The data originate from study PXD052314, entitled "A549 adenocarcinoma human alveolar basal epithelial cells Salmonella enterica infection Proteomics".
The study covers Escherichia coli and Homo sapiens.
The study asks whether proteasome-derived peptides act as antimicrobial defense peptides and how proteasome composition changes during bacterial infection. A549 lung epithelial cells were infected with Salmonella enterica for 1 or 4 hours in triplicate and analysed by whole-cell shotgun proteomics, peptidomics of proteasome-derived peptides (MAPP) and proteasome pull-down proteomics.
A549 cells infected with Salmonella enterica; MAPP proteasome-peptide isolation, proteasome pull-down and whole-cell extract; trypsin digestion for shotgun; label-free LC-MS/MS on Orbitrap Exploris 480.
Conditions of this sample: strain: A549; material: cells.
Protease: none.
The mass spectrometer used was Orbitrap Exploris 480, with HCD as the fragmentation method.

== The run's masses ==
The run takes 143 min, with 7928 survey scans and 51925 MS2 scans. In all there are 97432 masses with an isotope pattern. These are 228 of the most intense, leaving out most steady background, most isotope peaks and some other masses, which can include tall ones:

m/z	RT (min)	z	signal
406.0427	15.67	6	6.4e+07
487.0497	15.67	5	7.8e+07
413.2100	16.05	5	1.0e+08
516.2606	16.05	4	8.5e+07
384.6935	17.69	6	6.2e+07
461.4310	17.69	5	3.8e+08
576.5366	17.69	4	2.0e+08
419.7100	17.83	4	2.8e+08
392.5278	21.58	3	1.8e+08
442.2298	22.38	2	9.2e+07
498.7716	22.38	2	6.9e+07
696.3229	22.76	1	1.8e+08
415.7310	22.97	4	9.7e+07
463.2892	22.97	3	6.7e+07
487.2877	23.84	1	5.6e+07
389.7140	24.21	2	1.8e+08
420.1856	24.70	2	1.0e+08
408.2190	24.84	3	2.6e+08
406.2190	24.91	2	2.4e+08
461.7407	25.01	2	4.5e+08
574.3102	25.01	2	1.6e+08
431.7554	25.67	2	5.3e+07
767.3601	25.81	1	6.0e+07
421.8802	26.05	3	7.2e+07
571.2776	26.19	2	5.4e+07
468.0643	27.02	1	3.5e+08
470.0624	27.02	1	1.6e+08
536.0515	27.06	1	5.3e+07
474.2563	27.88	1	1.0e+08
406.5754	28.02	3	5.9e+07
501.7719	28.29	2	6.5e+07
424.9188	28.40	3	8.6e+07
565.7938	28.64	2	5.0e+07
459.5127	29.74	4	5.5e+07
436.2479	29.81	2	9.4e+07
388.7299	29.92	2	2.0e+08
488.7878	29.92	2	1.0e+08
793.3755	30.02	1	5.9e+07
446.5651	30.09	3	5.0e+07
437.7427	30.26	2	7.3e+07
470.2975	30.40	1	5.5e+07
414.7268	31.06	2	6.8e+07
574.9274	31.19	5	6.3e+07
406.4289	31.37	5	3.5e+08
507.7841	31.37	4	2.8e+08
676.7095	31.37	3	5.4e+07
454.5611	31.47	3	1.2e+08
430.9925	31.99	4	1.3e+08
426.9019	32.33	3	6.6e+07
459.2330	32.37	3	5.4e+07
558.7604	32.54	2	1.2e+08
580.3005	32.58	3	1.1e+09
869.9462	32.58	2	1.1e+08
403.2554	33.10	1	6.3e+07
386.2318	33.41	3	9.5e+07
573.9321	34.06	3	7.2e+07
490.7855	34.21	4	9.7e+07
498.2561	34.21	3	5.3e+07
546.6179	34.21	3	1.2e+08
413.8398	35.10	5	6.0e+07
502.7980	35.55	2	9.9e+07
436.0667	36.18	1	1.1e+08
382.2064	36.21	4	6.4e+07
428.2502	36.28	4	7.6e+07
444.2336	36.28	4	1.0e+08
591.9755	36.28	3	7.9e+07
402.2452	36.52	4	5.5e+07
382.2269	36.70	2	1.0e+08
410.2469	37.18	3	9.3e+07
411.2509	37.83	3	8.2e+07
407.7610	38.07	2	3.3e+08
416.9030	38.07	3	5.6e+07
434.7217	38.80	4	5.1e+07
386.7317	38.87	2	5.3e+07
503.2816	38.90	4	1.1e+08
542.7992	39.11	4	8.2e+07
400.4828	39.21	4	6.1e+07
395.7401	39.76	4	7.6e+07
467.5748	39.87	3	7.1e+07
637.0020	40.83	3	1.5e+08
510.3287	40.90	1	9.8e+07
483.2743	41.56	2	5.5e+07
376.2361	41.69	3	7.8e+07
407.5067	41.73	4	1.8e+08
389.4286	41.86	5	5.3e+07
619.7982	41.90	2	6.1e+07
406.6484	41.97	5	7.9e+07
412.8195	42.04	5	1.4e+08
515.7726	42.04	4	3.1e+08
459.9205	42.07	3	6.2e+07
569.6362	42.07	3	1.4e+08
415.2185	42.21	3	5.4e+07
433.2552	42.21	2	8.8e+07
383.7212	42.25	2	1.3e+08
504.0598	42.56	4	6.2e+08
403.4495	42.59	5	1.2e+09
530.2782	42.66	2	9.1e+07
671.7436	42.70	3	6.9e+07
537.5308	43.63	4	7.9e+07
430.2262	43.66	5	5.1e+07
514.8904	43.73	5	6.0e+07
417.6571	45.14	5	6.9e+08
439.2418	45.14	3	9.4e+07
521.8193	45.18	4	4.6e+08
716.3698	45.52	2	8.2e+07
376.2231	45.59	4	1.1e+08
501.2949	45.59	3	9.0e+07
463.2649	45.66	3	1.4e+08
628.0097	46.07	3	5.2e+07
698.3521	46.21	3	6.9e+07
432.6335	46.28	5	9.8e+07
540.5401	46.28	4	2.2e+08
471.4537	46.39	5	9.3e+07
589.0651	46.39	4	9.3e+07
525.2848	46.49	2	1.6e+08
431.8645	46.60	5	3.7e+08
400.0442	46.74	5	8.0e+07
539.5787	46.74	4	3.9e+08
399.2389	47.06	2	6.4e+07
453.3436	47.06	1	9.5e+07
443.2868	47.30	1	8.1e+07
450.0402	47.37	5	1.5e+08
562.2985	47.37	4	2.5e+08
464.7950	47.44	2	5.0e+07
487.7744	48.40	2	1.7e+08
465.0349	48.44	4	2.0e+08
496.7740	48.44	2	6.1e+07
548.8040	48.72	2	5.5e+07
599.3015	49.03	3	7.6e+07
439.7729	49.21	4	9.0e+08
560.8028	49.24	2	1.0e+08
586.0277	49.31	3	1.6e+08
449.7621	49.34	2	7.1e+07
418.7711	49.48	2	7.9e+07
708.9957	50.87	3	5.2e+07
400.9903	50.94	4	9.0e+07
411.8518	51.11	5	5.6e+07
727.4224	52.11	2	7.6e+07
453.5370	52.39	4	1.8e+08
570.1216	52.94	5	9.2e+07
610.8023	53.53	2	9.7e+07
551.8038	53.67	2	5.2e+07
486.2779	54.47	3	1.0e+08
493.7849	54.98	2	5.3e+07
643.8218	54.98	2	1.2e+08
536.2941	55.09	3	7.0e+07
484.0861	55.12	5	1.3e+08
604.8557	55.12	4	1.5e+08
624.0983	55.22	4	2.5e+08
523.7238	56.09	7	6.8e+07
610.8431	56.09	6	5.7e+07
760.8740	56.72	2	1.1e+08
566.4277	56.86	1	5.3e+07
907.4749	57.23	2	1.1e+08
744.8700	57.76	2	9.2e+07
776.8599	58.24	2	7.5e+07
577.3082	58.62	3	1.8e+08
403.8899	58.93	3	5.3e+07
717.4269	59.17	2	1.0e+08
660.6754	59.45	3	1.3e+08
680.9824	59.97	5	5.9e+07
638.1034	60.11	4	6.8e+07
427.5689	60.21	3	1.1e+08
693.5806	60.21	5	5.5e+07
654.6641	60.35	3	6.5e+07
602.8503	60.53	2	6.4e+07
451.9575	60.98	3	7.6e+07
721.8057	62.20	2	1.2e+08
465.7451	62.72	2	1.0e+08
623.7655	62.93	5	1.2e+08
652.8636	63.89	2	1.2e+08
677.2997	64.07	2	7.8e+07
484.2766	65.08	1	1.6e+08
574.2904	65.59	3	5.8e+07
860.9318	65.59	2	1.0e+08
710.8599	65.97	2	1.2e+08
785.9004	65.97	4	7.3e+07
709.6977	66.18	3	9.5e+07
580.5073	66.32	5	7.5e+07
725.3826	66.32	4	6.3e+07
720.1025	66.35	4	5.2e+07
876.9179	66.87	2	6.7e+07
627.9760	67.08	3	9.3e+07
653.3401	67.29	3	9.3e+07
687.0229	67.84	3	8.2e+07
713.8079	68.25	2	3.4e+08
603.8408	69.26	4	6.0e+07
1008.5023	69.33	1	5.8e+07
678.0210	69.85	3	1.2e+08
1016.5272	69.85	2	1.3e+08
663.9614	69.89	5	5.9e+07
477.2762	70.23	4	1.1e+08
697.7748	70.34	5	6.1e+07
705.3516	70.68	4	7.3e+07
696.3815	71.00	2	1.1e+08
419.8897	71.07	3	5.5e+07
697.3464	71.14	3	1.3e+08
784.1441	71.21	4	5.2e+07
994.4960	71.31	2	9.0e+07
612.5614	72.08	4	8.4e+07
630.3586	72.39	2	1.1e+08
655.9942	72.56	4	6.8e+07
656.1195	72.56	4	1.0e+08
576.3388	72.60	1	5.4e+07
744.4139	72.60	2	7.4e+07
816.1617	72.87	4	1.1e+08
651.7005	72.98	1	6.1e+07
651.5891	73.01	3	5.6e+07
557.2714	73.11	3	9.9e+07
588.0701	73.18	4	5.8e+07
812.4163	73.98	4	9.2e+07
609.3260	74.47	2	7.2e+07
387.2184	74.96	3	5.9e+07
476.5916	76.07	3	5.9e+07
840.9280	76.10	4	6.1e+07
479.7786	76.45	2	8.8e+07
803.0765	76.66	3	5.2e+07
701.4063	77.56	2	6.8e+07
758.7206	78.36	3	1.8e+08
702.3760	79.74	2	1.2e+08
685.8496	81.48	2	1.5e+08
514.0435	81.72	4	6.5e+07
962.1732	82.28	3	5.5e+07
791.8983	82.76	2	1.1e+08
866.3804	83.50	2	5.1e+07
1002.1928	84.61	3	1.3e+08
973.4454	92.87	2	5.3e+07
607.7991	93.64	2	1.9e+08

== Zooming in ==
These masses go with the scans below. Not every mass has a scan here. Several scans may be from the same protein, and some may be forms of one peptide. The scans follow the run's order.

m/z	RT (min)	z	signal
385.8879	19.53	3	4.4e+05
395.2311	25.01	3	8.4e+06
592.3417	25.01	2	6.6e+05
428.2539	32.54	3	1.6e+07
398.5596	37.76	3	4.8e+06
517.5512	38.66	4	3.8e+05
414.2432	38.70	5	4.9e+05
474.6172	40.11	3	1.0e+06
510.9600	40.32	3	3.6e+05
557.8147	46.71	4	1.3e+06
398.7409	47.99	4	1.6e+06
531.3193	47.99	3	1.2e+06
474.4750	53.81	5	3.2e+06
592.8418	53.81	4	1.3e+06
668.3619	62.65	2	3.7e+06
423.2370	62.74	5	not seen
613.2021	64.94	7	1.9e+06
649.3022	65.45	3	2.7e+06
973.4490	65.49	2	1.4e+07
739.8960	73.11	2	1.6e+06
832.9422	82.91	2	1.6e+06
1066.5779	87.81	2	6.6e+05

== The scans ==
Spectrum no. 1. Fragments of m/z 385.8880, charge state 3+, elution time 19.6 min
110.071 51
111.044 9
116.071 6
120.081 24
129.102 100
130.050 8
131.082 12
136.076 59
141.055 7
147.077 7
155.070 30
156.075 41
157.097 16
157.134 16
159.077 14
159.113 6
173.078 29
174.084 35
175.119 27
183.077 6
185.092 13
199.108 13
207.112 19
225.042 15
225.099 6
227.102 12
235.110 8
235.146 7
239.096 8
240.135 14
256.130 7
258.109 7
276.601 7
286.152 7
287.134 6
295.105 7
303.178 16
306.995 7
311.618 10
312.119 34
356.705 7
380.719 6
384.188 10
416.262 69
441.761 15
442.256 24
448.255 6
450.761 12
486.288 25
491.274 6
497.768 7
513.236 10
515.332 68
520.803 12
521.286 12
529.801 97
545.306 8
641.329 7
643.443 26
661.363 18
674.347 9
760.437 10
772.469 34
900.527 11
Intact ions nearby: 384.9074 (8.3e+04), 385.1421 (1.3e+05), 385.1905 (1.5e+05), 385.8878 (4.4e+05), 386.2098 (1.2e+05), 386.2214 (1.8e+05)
Top hit: PSAQEKVLQR (confident, 99%)
What each peak is: 131.082 [SA-CO internal], 157.097 [a2], 159.077 [SA internal], 175.119 [y1], 185.092 [b2], 256.130 [b3], 258.109 [QE internal], 286.152 [y2-NH3], 287.134 [SAQ internal], 303.178 [y2], 384.188 [b4], 416.262 [y3], 441.761 [y7-H2O^2+], 442.256 [y7-NH3^2+], 486.288 [y8^2+], 491.274 [b9^2+], 513.236 [b5], 515.332 [y4], 521.286 [y9-NH3^2+], 529.801 [y9^2+], 641.329 [b6], 772.469 [y6], 900.527 [y7]

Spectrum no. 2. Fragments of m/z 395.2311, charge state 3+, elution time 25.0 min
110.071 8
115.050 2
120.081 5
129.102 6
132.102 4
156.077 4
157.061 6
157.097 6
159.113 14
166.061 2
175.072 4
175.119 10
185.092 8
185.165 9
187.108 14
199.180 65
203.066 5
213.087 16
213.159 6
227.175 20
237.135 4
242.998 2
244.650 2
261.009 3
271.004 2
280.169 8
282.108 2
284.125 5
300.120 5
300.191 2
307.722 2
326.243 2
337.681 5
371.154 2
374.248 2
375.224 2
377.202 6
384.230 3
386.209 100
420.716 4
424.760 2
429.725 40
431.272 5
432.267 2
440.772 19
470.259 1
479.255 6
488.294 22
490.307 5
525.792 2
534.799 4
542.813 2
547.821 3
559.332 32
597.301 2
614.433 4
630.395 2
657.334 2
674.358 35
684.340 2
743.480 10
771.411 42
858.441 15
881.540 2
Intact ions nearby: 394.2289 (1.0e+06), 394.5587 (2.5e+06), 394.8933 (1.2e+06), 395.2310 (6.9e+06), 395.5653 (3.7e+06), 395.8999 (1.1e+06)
Top hit: IIVSPDAGGAKR (confident, 99%)
What each peak is: 115.050 [GG internal], 157.097 [SP-CO internal], 159.113 [VS-CO internal], 175.119 [y1], 185.092 [SP internal], 185.165 [IV-CO internal], 187.108 [VS internal], 199.180 [a2], 213.087 [PD internal], 213.159 [IV internal], 227.175 [b2], 244.650 [y5^2+], 280.169 [y6^2+], 282.108 [SPD-H2O internal], 284.125 [PDA internal], 300.120 [SPD internal], 300.191 [IVS internal], 326.243 [b3], 337.681 [y7^2+], 371.154 [SPDA internal], 374.248 [y3], 377.202 [y8-H2O^2+], 386.209 [y8^2+], 420.716 [y9-H2O^2+], 429.725 [y9^2+], 431.272 [y4], 470.259 [y10-H2O^2+], 479.255 [y10^2+], 488.294 [y5], 559.332 [y6], 657.334 [y7-NH3], 674.358 [y7], 771.411 [y8], 858.441 [y9]

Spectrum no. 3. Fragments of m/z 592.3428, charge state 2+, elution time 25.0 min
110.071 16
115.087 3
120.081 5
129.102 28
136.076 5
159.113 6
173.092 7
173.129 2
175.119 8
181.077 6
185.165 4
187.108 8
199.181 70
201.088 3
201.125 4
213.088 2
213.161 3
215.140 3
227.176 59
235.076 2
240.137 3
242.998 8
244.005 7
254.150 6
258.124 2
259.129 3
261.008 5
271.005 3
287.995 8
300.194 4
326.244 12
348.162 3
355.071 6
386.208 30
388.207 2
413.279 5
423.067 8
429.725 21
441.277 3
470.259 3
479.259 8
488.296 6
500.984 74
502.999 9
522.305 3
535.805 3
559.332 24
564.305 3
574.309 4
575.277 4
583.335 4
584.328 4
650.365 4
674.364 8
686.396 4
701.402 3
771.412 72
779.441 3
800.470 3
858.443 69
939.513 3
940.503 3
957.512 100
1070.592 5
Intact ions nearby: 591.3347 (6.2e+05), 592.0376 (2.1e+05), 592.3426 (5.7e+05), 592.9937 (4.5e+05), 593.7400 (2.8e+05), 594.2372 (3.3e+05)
Same neutral mass as scan 2, in a different charge state and at about the same time. Recurring here: scan 2's y5, y6, y7, y8, y8^2+, y9, y9^2+ and y10^2+.
Top hit: IIVSPDAGGAKR (confident, 99%)
What each peak is: 159.113 [VS-CO internal], 175.119 [y1], 185.165 [IV-CO internal], 187.108 [VS internal], 199.181 [a2], 213.088 [PD internal], 213.161 [IV internal], 227.176 [b2], 300.194 [IVS internal], 326.244 [b3], 386.208 [y8^2+], 413.279 [b4], 429.725 [y9^2+], 470.259 [y10-H2O^2+], 479.259 [y10^2+], 488.296 [y5], 535.805 [y11^2+], 559.332 [y6], 583.335 [precursor-H2O^2+], 674.364 [y7], 771.412 [y8], 858.443 [y9], 957.512 [y10], 1070.592 [y11]

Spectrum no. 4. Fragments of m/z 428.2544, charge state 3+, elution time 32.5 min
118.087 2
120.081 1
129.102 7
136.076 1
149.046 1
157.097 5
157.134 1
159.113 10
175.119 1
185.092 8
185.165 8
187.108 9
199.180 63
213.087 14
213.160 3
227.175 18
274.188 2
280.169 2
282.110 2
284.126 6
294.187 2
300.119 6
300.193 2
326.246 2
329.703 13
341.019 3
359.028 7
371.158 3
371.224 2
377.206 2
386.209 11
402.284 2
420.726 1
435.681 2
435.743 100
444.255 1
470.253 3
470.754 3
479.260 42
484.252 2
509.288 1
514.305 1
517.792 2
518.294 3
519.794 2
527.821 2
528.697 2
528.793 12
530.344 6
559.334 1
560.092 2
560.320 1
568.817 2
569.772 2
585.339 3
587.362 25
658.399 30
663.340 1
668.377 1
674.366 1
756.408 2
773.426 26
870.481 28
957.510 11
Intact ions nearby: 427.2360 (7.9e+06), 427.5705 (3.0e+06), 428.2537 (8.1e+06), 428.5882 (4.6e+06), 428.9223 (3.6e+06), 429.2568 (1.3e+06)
Against scan 2, this peptide measures about 99.07 Da heavier. The peaks in common include scan 2's b2 and b3. Shifted by that mass, divided by the ion's charge: that scan's y1 to 274.188 (y2 here), y4 to 530.344 (y5 here), y5 to 587.362 (y6 here), y5^2+ to 294.187 (y6^2+ here), y6 to 658.399 (y7 here).
Top hit: IIVSPDAGGAKRV (confident, 99%)
What each peak is: 118.087 [y1], 157.097 [SP-CO internal], 159.113 [VS-CO internal], 185.092 [SP internal], 185.165 [IV-CO internal], 187.108 [VS internal], 199.180 [a2], 213.087 [PD internal], 213.160 [IV internal], 227.175 [b2], 274.188 [y2], 282.110 [SPD-H2O internal], 284.126 [PDA internal], 294.187 [y6^2+], 300.119 [SPD internal], 300.193 [IVS internal], 326.246 [b3], 329.703 [y7^2+], 371.158 [SPDA internal], 402.284 [y3], 435.743 [y9^2+], 470.253 [y10-H2O^2+], 470.754 [y10-H2O^2+ isotope], 479.260 [y10^2+], 519.794 [y11-H2O^2+], 528.793 [y11^2+], 530.344 [y5], 585.339 [y12^2+], 587.362 [y6], 658.399 [y7], 756.408 [y8-NH3], 773.426 [y8], 870.481 [y9], 957.510 [y10]

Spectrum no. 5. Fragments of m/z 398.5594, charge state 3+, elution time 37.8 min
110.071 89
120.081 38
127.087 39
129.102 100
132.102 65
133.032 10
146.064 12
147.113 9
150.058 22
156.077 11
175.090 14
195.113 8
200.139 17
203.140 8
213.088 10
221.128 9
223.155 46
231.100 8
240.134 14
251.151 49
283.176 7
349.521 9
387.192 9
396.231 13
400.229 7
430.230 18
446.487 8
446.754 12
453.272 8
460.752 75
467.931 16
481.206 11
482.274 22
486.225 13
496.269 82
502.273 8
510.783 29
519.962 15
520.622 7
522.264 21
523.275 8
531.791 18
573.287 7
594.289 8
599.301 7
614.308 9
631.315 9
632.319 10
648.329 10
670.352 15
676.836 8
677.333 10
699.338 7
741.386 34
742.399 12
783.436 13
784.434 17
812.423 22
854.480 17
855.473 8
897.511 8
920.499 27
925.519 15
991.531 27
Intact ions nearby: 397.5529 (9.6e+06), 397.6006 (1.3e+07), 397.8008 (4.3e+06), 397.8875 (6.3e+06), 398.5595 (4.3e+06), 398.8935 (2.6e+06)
Top hit: none found

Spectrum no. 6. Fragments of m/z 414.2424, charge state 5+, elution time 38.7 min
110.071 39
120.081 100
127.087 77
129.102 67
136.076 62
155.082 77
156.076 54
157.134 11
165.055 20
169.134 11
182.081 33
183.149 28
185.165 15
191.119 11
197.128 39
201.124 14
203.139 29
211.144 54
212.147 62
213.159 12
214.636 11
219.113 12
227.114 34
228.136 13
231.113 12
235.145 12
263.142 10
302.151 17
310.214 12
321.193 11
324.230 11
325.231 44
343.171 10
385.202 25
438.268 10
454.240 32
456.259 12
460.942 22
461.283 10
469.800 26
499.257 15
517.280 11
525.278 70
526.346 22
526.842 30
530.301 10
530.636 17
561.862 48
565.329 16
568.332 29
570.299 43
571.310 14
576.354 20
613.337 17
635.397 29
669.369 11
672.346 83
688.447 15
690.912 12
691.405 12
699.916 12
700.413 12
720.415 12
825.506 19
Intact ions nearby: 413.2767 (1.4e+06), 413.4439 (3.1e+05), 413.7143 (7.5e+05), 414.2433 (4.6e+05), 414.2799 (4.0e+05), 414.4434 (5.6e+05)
Top hit: ADRLNVEFALIHKERKK (confident, 99%)
What each peak is: 110.071 [Imm-H], 120.081 [Imm-F], 129.102 [y1-H2O], 343.171 [b3], 456.259 [b4], 461.283 [y7-NH3^2+], 469.800 [y7^2+], 526.346 [y8^2+], 561.862 [y9^2+], 570.299 [b5], 613.337 [b11-NH3^2+], 635.397 [y10^2+], 669.369 [b6], 688.447 [y5], 690.912 [y11-H2O^2+], 691.405 [y11-NH3^2+], 699.916 [y11^2+], 700.413 [y11^2+ isotope], 825.506 [y6]

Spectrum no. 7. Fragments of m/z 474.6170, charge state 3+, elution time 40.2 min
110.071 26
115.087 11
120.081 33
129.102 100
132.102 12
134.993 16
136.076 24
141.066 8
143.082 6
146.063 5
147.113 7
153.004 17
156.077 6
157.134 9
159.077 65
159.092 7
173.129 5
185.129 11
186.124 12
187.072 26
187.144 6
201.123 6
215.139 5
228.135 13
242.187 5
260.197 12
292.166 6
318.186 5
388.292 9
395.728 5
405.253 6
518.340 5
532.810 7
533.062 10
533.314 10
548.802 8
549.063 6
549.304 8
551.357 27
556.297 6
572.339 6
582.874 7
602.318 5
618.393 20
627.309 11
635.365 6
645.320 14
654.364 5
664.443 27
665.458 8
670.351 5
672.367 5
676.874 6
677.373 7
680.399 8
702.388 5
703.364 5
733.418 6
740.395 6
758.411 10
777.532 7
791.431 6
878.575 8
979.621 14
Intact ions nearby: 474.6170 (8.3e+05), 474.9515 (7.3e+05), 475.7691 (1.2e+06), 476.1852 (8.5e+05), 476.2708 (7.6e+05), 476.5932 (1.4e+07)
Top hit: DAAGKTTILYKLK (confident, 99%)
What each peak is: 129.102 [y1-H2O], 136.076 [Imm-Y], 147.113 [y1], 159.077 [a2], 187.072 [b2], 242.187 [y2-H2O], 260.197 [y2], 388.292 [y3], 405.253 [LYK internal], 551.357 [y4], 582.874 [y10^2+], 618.393 [y11^2+], 627.309 [b7-H2O], 645.320 [b7], 664.443 [y5], 740.395 [b8-H2O], 758.411 [b8], 777.532 [y6], 878.575 [y7], 979.621 [y8]

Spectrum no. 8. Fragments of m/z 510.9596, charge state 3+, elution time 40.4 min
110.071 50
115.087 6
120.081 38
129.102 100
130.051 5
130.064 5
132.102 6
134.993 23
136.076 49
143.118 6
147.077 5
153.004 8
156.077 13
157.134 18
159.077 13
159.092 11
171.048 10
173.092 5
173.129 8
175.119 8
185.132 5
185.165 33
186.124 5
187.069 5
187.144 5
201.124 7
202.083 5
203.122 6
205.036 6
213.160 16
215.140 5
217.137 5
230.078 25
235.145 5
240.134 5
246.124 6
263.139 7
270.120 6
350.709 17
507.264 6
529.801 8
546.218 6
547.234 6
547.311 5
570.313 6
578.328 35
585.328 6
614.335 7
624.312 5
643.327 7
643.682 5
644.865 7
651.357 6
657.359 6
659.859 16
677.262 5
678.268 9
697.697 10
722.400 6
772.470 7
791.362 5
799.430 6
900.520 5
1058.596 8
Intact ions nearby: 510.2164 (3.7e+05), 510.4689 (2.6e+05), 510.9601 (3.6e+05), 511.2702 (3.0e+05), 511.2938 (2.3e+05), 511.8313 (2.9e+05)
Against scan 1, this peptide measures about 375.21 Da heavier. Recurring here: that scan's y1, y6, y7 and y9^2+.
Top hit: VLYPSAQEKVLQR (confident, 98%)
What each peak is: 136.076 [Imm-Y], 175.119 [y1], 185.165 [a2], 213.160 [b2], 529.801 [y9^2+], 578.328 [y10^2+], 659.859 [y11^2+], 772.470 [y6], 900.520 [y7], 1058.596 [y9]

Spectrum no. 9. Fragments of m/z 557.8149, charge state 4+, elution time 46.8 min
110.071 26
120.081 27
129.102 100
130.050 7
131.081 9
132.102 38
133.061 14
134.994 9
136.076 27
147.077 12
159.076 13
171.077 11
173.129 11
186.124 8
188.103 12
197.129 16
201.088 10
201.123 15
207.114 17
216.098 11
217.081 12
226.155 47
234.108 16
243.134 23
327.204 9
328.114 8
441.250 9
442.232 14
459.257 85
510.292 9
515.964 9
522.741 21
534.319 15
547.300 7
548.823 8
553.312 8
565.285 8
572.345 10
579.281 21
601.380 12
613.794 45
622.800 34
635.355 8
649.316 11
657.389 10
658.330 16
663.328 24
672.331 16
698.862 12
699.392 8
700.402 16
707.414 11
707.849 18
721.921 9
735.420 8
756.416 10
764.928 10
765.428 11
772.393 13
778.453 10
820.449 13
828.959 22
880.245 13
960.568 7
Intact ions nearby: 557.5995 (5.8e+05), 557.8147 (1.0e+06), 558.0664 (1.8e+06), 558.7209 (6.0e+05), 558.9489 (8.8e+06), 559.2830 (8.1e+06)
Top hit: NTYKRLAIKLPDDQIPKTN (confident, 99%)
What each peak is: 133.061 [y1], 136.076 [Imm-Y], 188.103 [a2], 216.098 [b2], 217.081 [y2-NH3], 234.108 [y2], 327.204 [PKT internal], 328.114 [PDD internal], 441.250 [y4-H2O], 442.232 [y4-NH3], 459.257 [y4], 510.292 [b13^3+], 553.312 [precursor-H2O^4+], 572.345 [y5], 601.380 [b10^2+], 700.402 [y6], 707.414 [b12^2+], 756.416 [b13-NH3^2+], 764.928 [b13^2+], 765.428 [b13^2+ isotope], 820.449 [b14-NH3^2+], 828.959 [b14^2+], 960.568 [b8]

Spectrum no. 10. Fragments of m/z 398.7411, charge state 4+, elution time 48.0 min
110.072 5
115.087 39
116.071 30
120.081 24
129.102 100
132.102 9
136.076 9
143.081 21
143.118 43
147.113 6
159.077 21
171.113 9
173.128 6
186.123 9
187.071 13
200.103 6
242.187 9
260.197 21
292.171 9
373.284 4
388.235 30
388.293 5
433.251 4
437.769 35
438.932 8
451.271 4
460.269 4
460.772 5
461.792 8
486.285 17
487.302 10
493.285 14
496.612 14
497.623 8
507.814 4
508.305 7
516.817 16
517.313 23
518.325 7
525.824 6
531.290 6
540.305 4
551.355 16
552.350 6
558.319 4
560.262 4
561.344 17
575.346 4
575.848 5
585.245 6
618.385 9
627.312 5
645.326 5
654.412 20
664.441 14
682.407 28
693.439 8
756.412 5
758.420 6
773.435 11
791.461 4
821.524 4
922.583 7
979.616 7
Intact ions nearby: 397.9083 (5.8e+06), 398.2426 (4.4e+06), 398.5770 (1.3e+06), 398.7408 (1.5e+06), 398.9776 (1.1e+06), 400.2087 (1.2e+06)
Compared with scan 7, the neutral mass is about 170.11 Da heavier. Recurring here: that scan's y1, y2, y3, y4, y5, y8 and y11^2+.
Top hit: GLDAAGKTTILYKLK (confident, 99%)
What each peak is: 129.102 [y1-H2O], 136.076 [Imm-Y], 143.118 [a2], 147.113 [y1], 171.113 [b2], 242.187 [y2-H2O], 260.197 [y2], 388.293 [y3], 551.355 [y4], 618.385 [y11^2+], 664.441 [y5], 979.616 [y8]

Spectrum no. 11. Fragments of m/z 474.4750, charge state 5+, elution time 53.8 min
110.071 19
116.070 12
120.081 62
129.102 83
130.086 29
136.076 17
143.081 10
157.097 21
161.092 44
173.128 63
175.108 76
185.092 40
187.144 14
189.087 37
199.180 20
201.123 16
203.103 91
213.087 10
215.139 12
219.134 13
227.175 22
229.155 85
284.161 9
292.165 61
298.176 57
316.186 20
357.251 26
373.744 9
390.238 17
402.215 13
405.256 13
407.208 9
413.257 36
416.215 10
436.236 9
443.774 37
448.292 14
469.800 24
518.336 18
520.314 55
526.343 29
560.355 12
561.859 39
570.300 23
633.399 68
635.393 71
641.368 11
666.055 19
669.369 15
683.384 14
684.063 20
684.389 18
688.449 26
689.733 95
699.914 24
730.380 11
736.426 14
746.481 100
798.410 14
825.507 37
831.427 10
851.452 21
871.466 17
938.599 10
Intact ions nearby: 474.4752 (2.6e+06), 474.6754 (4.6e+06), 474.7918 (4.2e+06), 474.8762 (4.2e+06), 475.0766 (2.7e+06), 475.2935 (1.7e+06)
Relative to scan 6, this peptide measures about 301.16 Da heavier. Shared peaks include that scan's y5, y6, y7^2+, y8^2+, y9^2+, y10^2+ and y11^2+. Moved by the same mass: that scan's b5 to 871.466 (b8 here).
Top hit: TSIADRLNVEFALIHKERKK (confident, 99%)
What each peak is: 110.071 [Imm-H], 120.081 [Imm-F], 129.102 [y1-H2O], 130.086 [y1-NH3], 161.092 [a2], 189.087 [b2], 284.161 [b3-H2O], 413.257 [y6^2+], 436.236 [b8^2+], 469.800 [y7^2+], 526.343 [y8^2+], 560.355 [y4], 561.859 [y9^2+], 635.393 [y10^2+], 666.055 [y16^3+], 688.449 [y5], 689.733 [y17^3+], 699.914 [y11^2+], 825.507 [y6], 871.466 [b8], 938.599 [y7]
Likely co-fragmented peptide: TTLLYKPI [z=2] - 203.103 [b2], 229.155 [y2], 316.186 [b3], 357.251 [y3], 520.314 [y4], 633.399 [y5], 746.481 [y6]

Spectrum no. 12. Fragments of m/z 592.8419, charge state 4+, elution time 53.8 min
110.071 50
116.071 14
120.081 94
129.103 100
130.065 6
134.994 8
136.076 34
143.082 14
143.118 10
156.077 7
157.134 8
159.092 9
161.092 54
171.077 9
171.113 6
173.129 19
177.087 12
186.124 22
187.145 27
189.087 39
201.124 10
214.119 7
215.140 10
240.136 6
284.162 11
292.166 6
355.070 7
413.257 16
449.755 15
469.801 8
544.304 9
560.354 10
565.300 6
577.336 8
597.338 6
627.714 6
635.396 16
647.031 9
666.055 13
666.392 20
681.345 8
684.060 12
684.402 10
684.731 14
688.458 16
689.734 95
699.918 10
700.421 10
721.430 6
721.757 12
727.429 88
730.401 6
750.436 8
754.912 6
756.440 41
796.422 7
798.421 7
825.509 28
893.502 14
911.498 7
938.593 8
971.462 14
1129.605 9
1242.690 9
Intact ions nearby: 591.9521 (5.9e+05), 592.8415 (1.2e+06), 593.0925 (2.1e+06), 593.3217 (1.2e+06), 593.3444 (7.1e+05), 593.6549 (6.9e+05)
Same neutral mass as scan 11, at another charge and at about the same time. Recurring here: that scan's y6, y6^2+, y7, y7^2+, y10^2+, y11^2+, y16^3+ and y17^3+.
Top hit: TSIADRLNVEFALIHKERKK (confident, 99%)
What each peak is: 110.071 [Imm-H], 120.081 [Imm-F], 129.103 [y1-H2O], 161.092 [a2], 171.077 [b2-H2O], 173.129 [SI-CO internal], 186.124 [NV-CO internal], 189.087 [b2], 201.124 [SI internal], 214.119 [NV internal], 284.162 [b3-H2O], 413.257 [y6^2+], 469.801 [y7^2+], 560.354 [y4], 627.714 [y15^3+], 635.396 [y10^2+], 666.055 [y16^3+], 666.392 [y16^3+ isotope], 689.734 [y17^3+], 699.918 [y11^2+], 700.421 [y11^2+ isotope], 727.429 [y18^3+], 756.440 [y19^3+], 825.509 [y6], 938.593 [y7]

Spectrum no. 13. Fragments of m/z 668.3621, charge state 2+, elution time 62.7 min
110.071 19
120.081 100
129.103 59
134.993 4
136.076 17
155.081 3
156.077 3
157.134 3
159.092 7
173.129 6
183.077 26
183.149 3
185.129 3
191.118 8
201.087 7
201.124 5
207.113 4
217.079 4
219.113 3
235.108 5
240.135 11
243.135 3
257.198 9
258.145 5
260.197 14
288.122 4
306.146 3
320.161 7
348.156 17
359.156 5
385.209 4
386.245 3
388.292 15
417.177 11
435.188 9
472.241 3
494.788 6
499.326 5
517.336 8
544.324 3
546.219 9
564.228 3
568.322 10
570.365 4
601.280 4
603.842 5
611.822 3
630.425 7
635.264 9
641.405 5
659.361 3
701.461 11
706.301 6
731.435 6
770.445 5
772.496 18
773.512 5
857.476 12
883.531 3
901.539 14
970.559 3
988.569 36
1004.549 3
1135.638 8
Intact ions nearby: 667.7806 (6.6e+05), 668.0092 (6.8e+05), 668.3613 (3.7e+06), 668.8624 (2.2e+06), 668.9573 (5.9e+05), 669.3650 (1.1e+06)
Top hit: [+42.0106]-SAFSEAALEKKL (confident, 99%)
What each peak is: 120.081 [Imm-F], 157.134 [AL-CO internal], 183.077 [b2-H2O], 185.129 [AL internal], 191.118 [AF-CO internal], 201.087 [b2], 207.113 [FS-CO internal], 219.113 [AF internal], 235.108 [FS internal], 240.135 [EK-H2O internal], 243.135 [LE internal], 257.198 [KK internal], 258.145 [EK internal], 260.197 [y2], 288.122 [SEA internal], 306.146 [AFS internal], 320.161 [a3], 348.156 [b3], 359.156 [SEAA internal], 385.209 [EAAL internal], 388.292 [y3], 417.177 [b4-H2O], 435.188 [b4], 494.788 [y9^2+], 499.326 [y4-H2O], 517.336 [y4], 546.219 [b5-H2O], 564.228 [b5], 568.322 [y10^2+], 603.842 [y11^2+], 630.425 [y5], 635.264 [b6], 659.361 [precursor-H2O^2+], 701.461 [y6], 706.301 [b7], 772.496 [y7], 883.531 [y8-H2O], 901.539 [y8], 970.559 [y9-H2O], 988.569 [y9], 1135.638 [y10]

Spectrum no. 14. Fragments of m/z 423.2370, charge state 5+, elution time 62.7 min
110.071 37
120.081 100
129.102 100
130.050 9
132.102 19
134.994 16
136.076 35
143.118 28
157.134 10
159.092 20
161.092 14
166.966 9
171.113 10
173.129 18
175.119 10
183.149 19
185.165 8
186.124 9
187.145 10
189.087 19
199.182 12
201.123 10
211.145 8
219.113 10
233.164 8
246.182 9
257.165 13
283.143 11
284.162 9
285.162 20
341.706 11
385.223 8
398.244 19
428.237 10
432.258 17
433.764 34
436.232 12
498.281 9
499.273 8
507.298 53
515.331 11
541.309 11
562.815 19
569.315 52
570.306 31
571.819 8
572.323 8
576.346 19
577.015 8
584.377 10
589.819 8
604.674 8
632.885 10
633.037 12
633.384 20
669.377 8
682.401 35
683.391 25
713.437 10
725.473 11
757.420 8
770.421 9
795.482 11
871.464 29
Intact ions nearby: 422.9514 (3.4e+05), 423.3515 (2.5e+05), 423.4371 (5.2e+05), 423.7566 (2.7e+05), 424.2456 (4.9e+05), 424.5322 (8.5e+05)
Compared with scan 12, this peptide measures about 256.19 Da lighter. Recurring here: scan 12's b2. Shifted by that mass, divided by the ion's charge: that scan's y6 to 569.315 (y4 here), y6^2+ to 285.162 (y4^2+ here), y7 to 682.401 (y5 here), y7^2+ to 341.706 (y5^2+ here), y10^2+ to 507.298 (y8^2+ here).
Top hit: TSIADRLNVEFALIHKER (confident, 99%)
What each peak is: 110.071 [Imm-H], 120.081 [Imm-F], 161.092 [a2], 173.129 [SI-CO internal], 175.119 [y1], 189.087 [b2], 201.123 [SI internal], 219.113 [FA internal], 284.162 [b3-H2O], 285.162 [y4^2+], 341.706 [y5^2+], 398.244 [y6^2+], 432.258 [y3], 433.764 [y7^2+], 436.232 [b8^2+], 507.298 [y8^2+], 562.815 [y9-H2O^2+], 569.315 [y4], 571.819 [y9^2+], 572.323 [y9^2+ isotope], 669.377 [y11-H2O^2+], 682.401 [y5], 757.420 [b7], 795.482 [y6], 871.464 [b8]

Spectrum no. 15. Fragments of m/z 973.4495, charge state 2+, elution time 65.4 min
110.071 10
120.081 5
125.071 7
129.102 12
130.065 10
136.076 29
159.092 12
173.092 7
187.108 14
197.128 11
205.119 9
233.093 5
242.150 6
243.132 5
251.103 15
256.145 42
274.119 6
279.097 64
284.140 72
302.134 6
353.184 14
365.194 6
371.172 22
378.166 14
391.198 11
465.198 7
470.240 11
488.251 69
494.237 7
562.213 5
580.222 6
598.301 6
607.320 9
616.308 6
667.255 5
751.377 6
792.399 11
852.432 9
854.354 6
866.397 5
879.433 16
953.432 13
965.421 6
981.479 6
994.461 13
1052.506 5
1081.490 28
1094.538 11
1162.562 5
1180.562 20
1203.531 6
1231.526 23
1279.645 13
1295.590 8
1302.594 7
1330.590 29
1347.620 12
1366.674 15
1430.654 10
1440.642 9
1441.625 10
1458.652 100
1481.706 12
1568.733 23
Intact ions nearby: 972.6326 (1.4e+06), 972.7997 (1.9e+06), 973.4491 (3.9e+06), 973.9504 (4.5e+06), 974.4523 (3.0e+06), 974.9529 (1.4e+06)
Top hit: YDVSDSGQLEHVQPWSV (confident, 99%)
What each peak is: 110.071 [Imm-H], 136.076 [Imm-Y], 159.092 [Imm-W], 187.108 [y2-H2O], 205.119 [y2], 242.150 [QL internal], 243.132 [LE internal], 251.103 [a2], 256.145 [PW-CO internal], 274.119 [WS internal], 279.097 [b2], 284.140 [PW internal], 302.134 [DVS internal], 365.194 [HVQ internal], 371.172 [PWS internal], 378.166 [b3], 391.198 [y3], 465.198 [b4], 470.240 [y4-H2O], 488.251 [y4], 494.237 [EHVQ internal], 562.213 [b5-H2O], 580.222 [b5], 598.301 [y5-H2O], 616.308 [y5], 667.255 [b6], 852.432 [y7], 965.421 [b9], 981.479 [y8], 1203.531 [a11], 1231.526 [b11], 1279.645 [y11], 1302.594 [a12], 1330.590 [b12], 1366.674 [y12], 1430.654 [a13], 1440.642 [b13-H2O], 1441.625 [b13-NH3], 1458.652 [b13], 1481.706 [y13], 1568.733 [y14]

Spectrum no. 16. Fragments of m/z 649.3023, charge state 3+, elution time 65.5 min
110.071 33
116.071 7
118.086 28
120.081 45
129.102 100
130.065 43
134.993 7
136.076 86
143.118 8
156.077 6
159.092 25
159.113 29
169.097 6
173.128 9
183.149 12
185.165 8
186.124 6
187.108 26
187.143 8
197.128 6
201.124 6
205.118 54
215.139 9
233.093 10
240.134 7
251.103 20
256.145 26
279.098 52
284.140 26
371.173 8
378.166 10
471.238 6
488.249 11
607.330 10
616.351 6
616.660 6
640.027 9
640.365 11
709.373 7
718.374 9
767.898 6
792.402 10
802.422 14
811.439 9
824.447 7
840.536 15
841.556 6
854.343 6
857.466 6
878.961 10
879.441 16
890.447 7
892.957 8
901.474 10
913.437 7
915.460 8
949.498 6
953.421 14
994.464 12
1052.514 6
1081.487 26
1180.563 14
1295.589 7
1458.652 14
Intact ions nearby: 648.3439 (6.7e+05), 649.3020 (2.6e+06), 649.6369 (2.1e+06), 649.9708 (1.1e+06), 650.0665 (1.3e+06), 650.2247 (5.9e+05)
The same neutral mass as scan 15, at another charge and at about the same time. The peaks in common include scan 15's b2, b3, b13, y2 and y4.
Top hit: YDVSDSGQLEHVQPWSV (fairly confident, 90%)
What each peak is: 110.071 [Imm-H], 118.086 [y1], 136.076 [Imm-Y], 159.092 [Imm-W], 187.108 [y2-H2O], 205.118 [y2], 251.103 [a2], 279.098 [b2], 371.173 [PWS internal], 378.166 [b3], 488.249 [y4], 1458.652 [b13]

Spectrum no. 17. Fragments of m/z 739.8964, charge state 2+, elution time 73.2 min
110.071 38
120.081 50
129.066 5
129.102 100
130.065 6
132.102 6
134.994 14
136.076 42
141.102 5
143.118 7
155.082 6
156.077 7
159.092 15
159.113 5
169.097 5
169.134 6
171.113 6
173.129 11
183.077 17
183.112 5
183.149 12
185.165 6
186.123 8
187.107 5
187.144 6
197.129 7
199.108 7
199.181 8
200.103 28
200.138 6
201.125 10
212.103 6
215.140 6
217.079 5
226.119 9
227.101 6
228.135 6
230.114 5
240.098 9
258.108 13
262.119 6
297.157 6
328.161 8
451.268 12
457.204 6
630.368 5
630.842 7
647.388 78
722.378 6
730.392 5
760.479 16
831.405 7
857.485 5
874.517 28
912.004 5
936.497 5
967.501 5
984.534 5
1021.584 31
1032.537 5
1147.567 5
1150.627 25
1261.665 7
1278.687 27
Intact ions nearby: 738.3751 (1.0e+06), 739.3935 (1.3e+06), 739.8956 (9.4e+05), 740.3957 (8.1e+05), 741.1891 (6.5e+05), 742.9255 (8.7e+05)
Top hit: unknown

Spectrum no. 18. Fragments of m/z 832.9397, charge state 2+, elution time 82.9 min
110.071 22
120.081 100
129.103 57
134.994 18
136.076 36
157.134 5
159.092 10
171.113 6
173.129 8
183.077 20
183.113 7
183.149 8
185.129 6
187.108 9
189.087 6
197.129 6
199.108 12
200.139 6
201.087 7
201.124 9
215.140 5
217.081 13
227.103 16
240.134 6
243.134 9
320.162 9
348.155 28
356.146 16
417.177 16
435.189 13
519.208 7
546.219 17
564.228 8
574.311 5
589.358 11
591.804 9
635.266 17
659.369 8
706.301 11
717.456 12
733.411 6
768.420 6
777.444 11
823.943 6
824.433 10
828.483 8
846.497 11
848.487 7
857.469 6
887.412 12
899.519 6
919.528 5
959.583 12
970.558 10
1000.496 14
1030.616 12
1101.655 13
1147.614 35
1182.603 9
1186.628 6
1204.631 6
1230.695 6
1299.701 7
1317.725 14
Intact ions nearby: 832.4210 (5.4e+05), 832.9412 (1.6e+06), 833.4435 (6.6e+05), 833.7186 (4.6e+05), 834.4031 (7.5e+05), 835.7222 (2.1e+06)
Against scan 13, this peptide measures about 329.16 Da heavier. The peaks in common include that scan's b2, b3, b4, b5, b6 and b7. Moved by the same mass: scan 13's y2 to 589.358 (y5 here), y3 to 717.456 (y6 here), y4 to 846.497 (y7 here), y5 to 959.583 (y8 here), y6 to 1030.616 (y9 here).
Top hit: [+42.0106]-SAFSEAALEKKLSEL (confident, 99%)
What each peak is: 120.081 [Imm-F], 157.134 [AL-CO internal], 173.129 [LS-CO internal], 183.077 [b2-H2O], 183.113 [LS-H2O internal], 185.129 [AL internal], 189.087 [SE-CO internal], 201.087 [b2], 201.124 [LS internal], 217.081 [SE internal], 243.134 [y2-H2O], 320.162 [a3], 348.155 [b3], 417.177 [b4-H2O], 435.189 [b4], 546.219 [b5-H2O], 564.228 [b5], 589.358 [y5], 635.266 [b6], 659.369 [b12^2+], 706.301 [b7], 717.456 [y6], 768.420 [y14^2+], 823.943 [precursor-H2O^2+], 824.433 [precursor-NH3^2+], 828.483 [y7-H2O], 846.497 [y7], 959.583 [y8], 1030.616 [y9], 1101.655 [y10], 1186.628 [b11-H2O], 1204.631 [b11], 1230.695 [y11], 1299.701 [b12-H2O], 1317.725 [b12]

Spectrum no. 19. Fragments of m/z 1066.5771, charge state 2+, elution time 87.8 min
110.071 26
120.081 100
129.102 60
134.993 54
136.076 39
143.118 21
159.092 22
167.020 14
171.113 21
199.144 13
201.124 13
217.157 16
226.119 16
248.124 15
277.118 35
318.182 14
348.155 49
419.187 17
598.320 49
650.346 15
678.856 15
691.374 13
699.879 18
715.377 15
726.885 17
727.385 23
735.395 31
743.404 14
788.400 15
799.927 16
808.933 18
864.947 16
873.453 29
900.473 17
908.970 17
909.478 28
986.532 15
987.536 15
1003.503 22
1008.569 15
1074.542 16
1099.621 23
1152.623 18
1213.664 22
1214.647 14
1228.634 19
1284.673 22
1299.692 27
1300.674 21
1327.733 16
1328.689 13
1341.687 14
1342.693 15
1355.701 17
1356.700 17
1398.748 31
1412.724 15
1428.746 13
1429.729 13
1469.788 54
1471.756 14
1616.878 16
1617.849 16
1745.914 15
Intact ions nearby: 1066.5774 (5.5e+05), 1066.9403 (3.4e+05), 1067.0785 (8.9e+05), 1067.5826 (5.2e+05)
Top hit: GIFSGPAISRINNAAFEAVVV (confident, 99%)
What each peak is: 120.081 [Imm-F], 143.118 [a2], 171.113 [b2], 199.144 [y2-H2O], 217.157 [y2], 226.119 [GPA internal], 318.182 [b3], 348.155 [AFE internal], 691.374 [b14-NH3^2+], 699.879 [b14^2+], 726.885 [b15-NH3^2+], 727.385 [b15-NH3^2+ isotope], 735.395 [b15^2+], 743.404 [b8], 799.927 [b16-H2O^2+], 808.933 [b16^2+], 864.947 [b17-NH3^2+], 873.453 [b17^2+], 900.473 [b18-NH3^2+], 908.970 [b18^2+], 909.478 [b18^2+ isotope], 986.532 [b10], 987.536 [b10 isotope], 1099.621 [b11], 1213.664 [b12], 1327.733 [b13], 1398.748 [b14], 1469.788 [b15], 1616.878 [b16], 1745.914 [b17]

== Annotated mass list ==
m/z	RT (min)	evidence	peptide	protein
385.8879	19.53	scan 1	PSAQEKVLQR	PDE12
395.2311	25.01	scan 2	IIVSPDAGGAKR	PRPS2 (or a close relative)
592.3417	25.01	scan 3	IIVSPDAGGAKR	PRPS2 (or a close relative)
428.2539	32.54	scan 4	IIVSPDAGGAKRV	PRPS2 (or a close relative)
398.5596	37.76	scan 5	no label	-
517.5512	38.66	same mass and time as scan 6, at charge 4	ADRLNVEFALIHKERKK	PRPS2
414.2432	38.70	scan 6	ADRLNVEFALIHKERKK	PRPS2
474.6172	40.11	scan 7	DAAGKTTILYKLK	ARF1 (or a close relative)
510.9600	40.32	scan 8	VLYPSAQEKVLQR	PDE12
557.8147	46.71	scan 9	NTYKRLAIKLPDDQIPKTN	PFKP
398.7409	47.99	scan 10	GLDAAGKTTILYKLK	ARF1 (or a close relative)
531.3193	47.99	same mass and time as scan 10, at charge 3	GLDAAGKTTILYKLK	ARF1 (or a close relative)
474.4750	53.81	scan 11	TSIADRLNVEFALIHKERKK	PRPS2
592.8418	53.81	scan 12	TSIADRLNVEFALIHKERKK	PRPS2
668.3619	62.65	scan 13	[+42.0106]-SAFSEAALEKKL	RPRD1A
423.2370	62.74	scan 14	TSIADRLNVEFALIHKER	PRPS2
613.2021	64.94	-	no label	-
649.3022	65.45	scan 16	YDVSDSGQLEHVQPWSV	PFKP
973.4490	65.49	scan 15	YDVSDSGQLEHVQPWSV	PFKP
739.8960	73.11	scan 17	no label	-
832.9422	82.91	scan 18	[+42.0106]-SAFSEAALEKKLSEL	RPRD1A
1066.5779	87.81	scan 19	GIFSGPAISRINNAAFEAVVV	PRPS2

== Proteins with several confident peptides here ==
- Scans 1 and 8: 2 peptides of 2',5'-phosphodiesterase 12 (PDE12, Q6L8Q7). These scans cover residues 419-431 of its 609 residues.
- Scans 2, 3, 4, 6, 11, 12, 14 and 19: 6 peptides of Ribose-phosphate pyrophosphokinase 2 (PRPS2, P11908). These scans cover residues 166-198 and 251-271 of its 318 residues. 2 of the peptides could also come from a close relative.
- Scans 7 and 10: 2 peptides of ADP-ribosylation factor 1 (ARF1, P84077). These scans cover residues 24-38 of its 181 residues. Each could also come from a close relative.
- Scans 9, 15 and 16: 2 peptides of ATP-dependent 6-phosphofructokinase, platelet type (PFKP, Q01813). These scans cover residues 392-410 and 768-784 of its 784 residues.
- Scans 13 and 18: 2 peptides of Regulation of nuclear pre-mRNA domain-containing protein 1A (RPRD1A, Q96P16). These scans cover residues 2-16 of its 312 residues.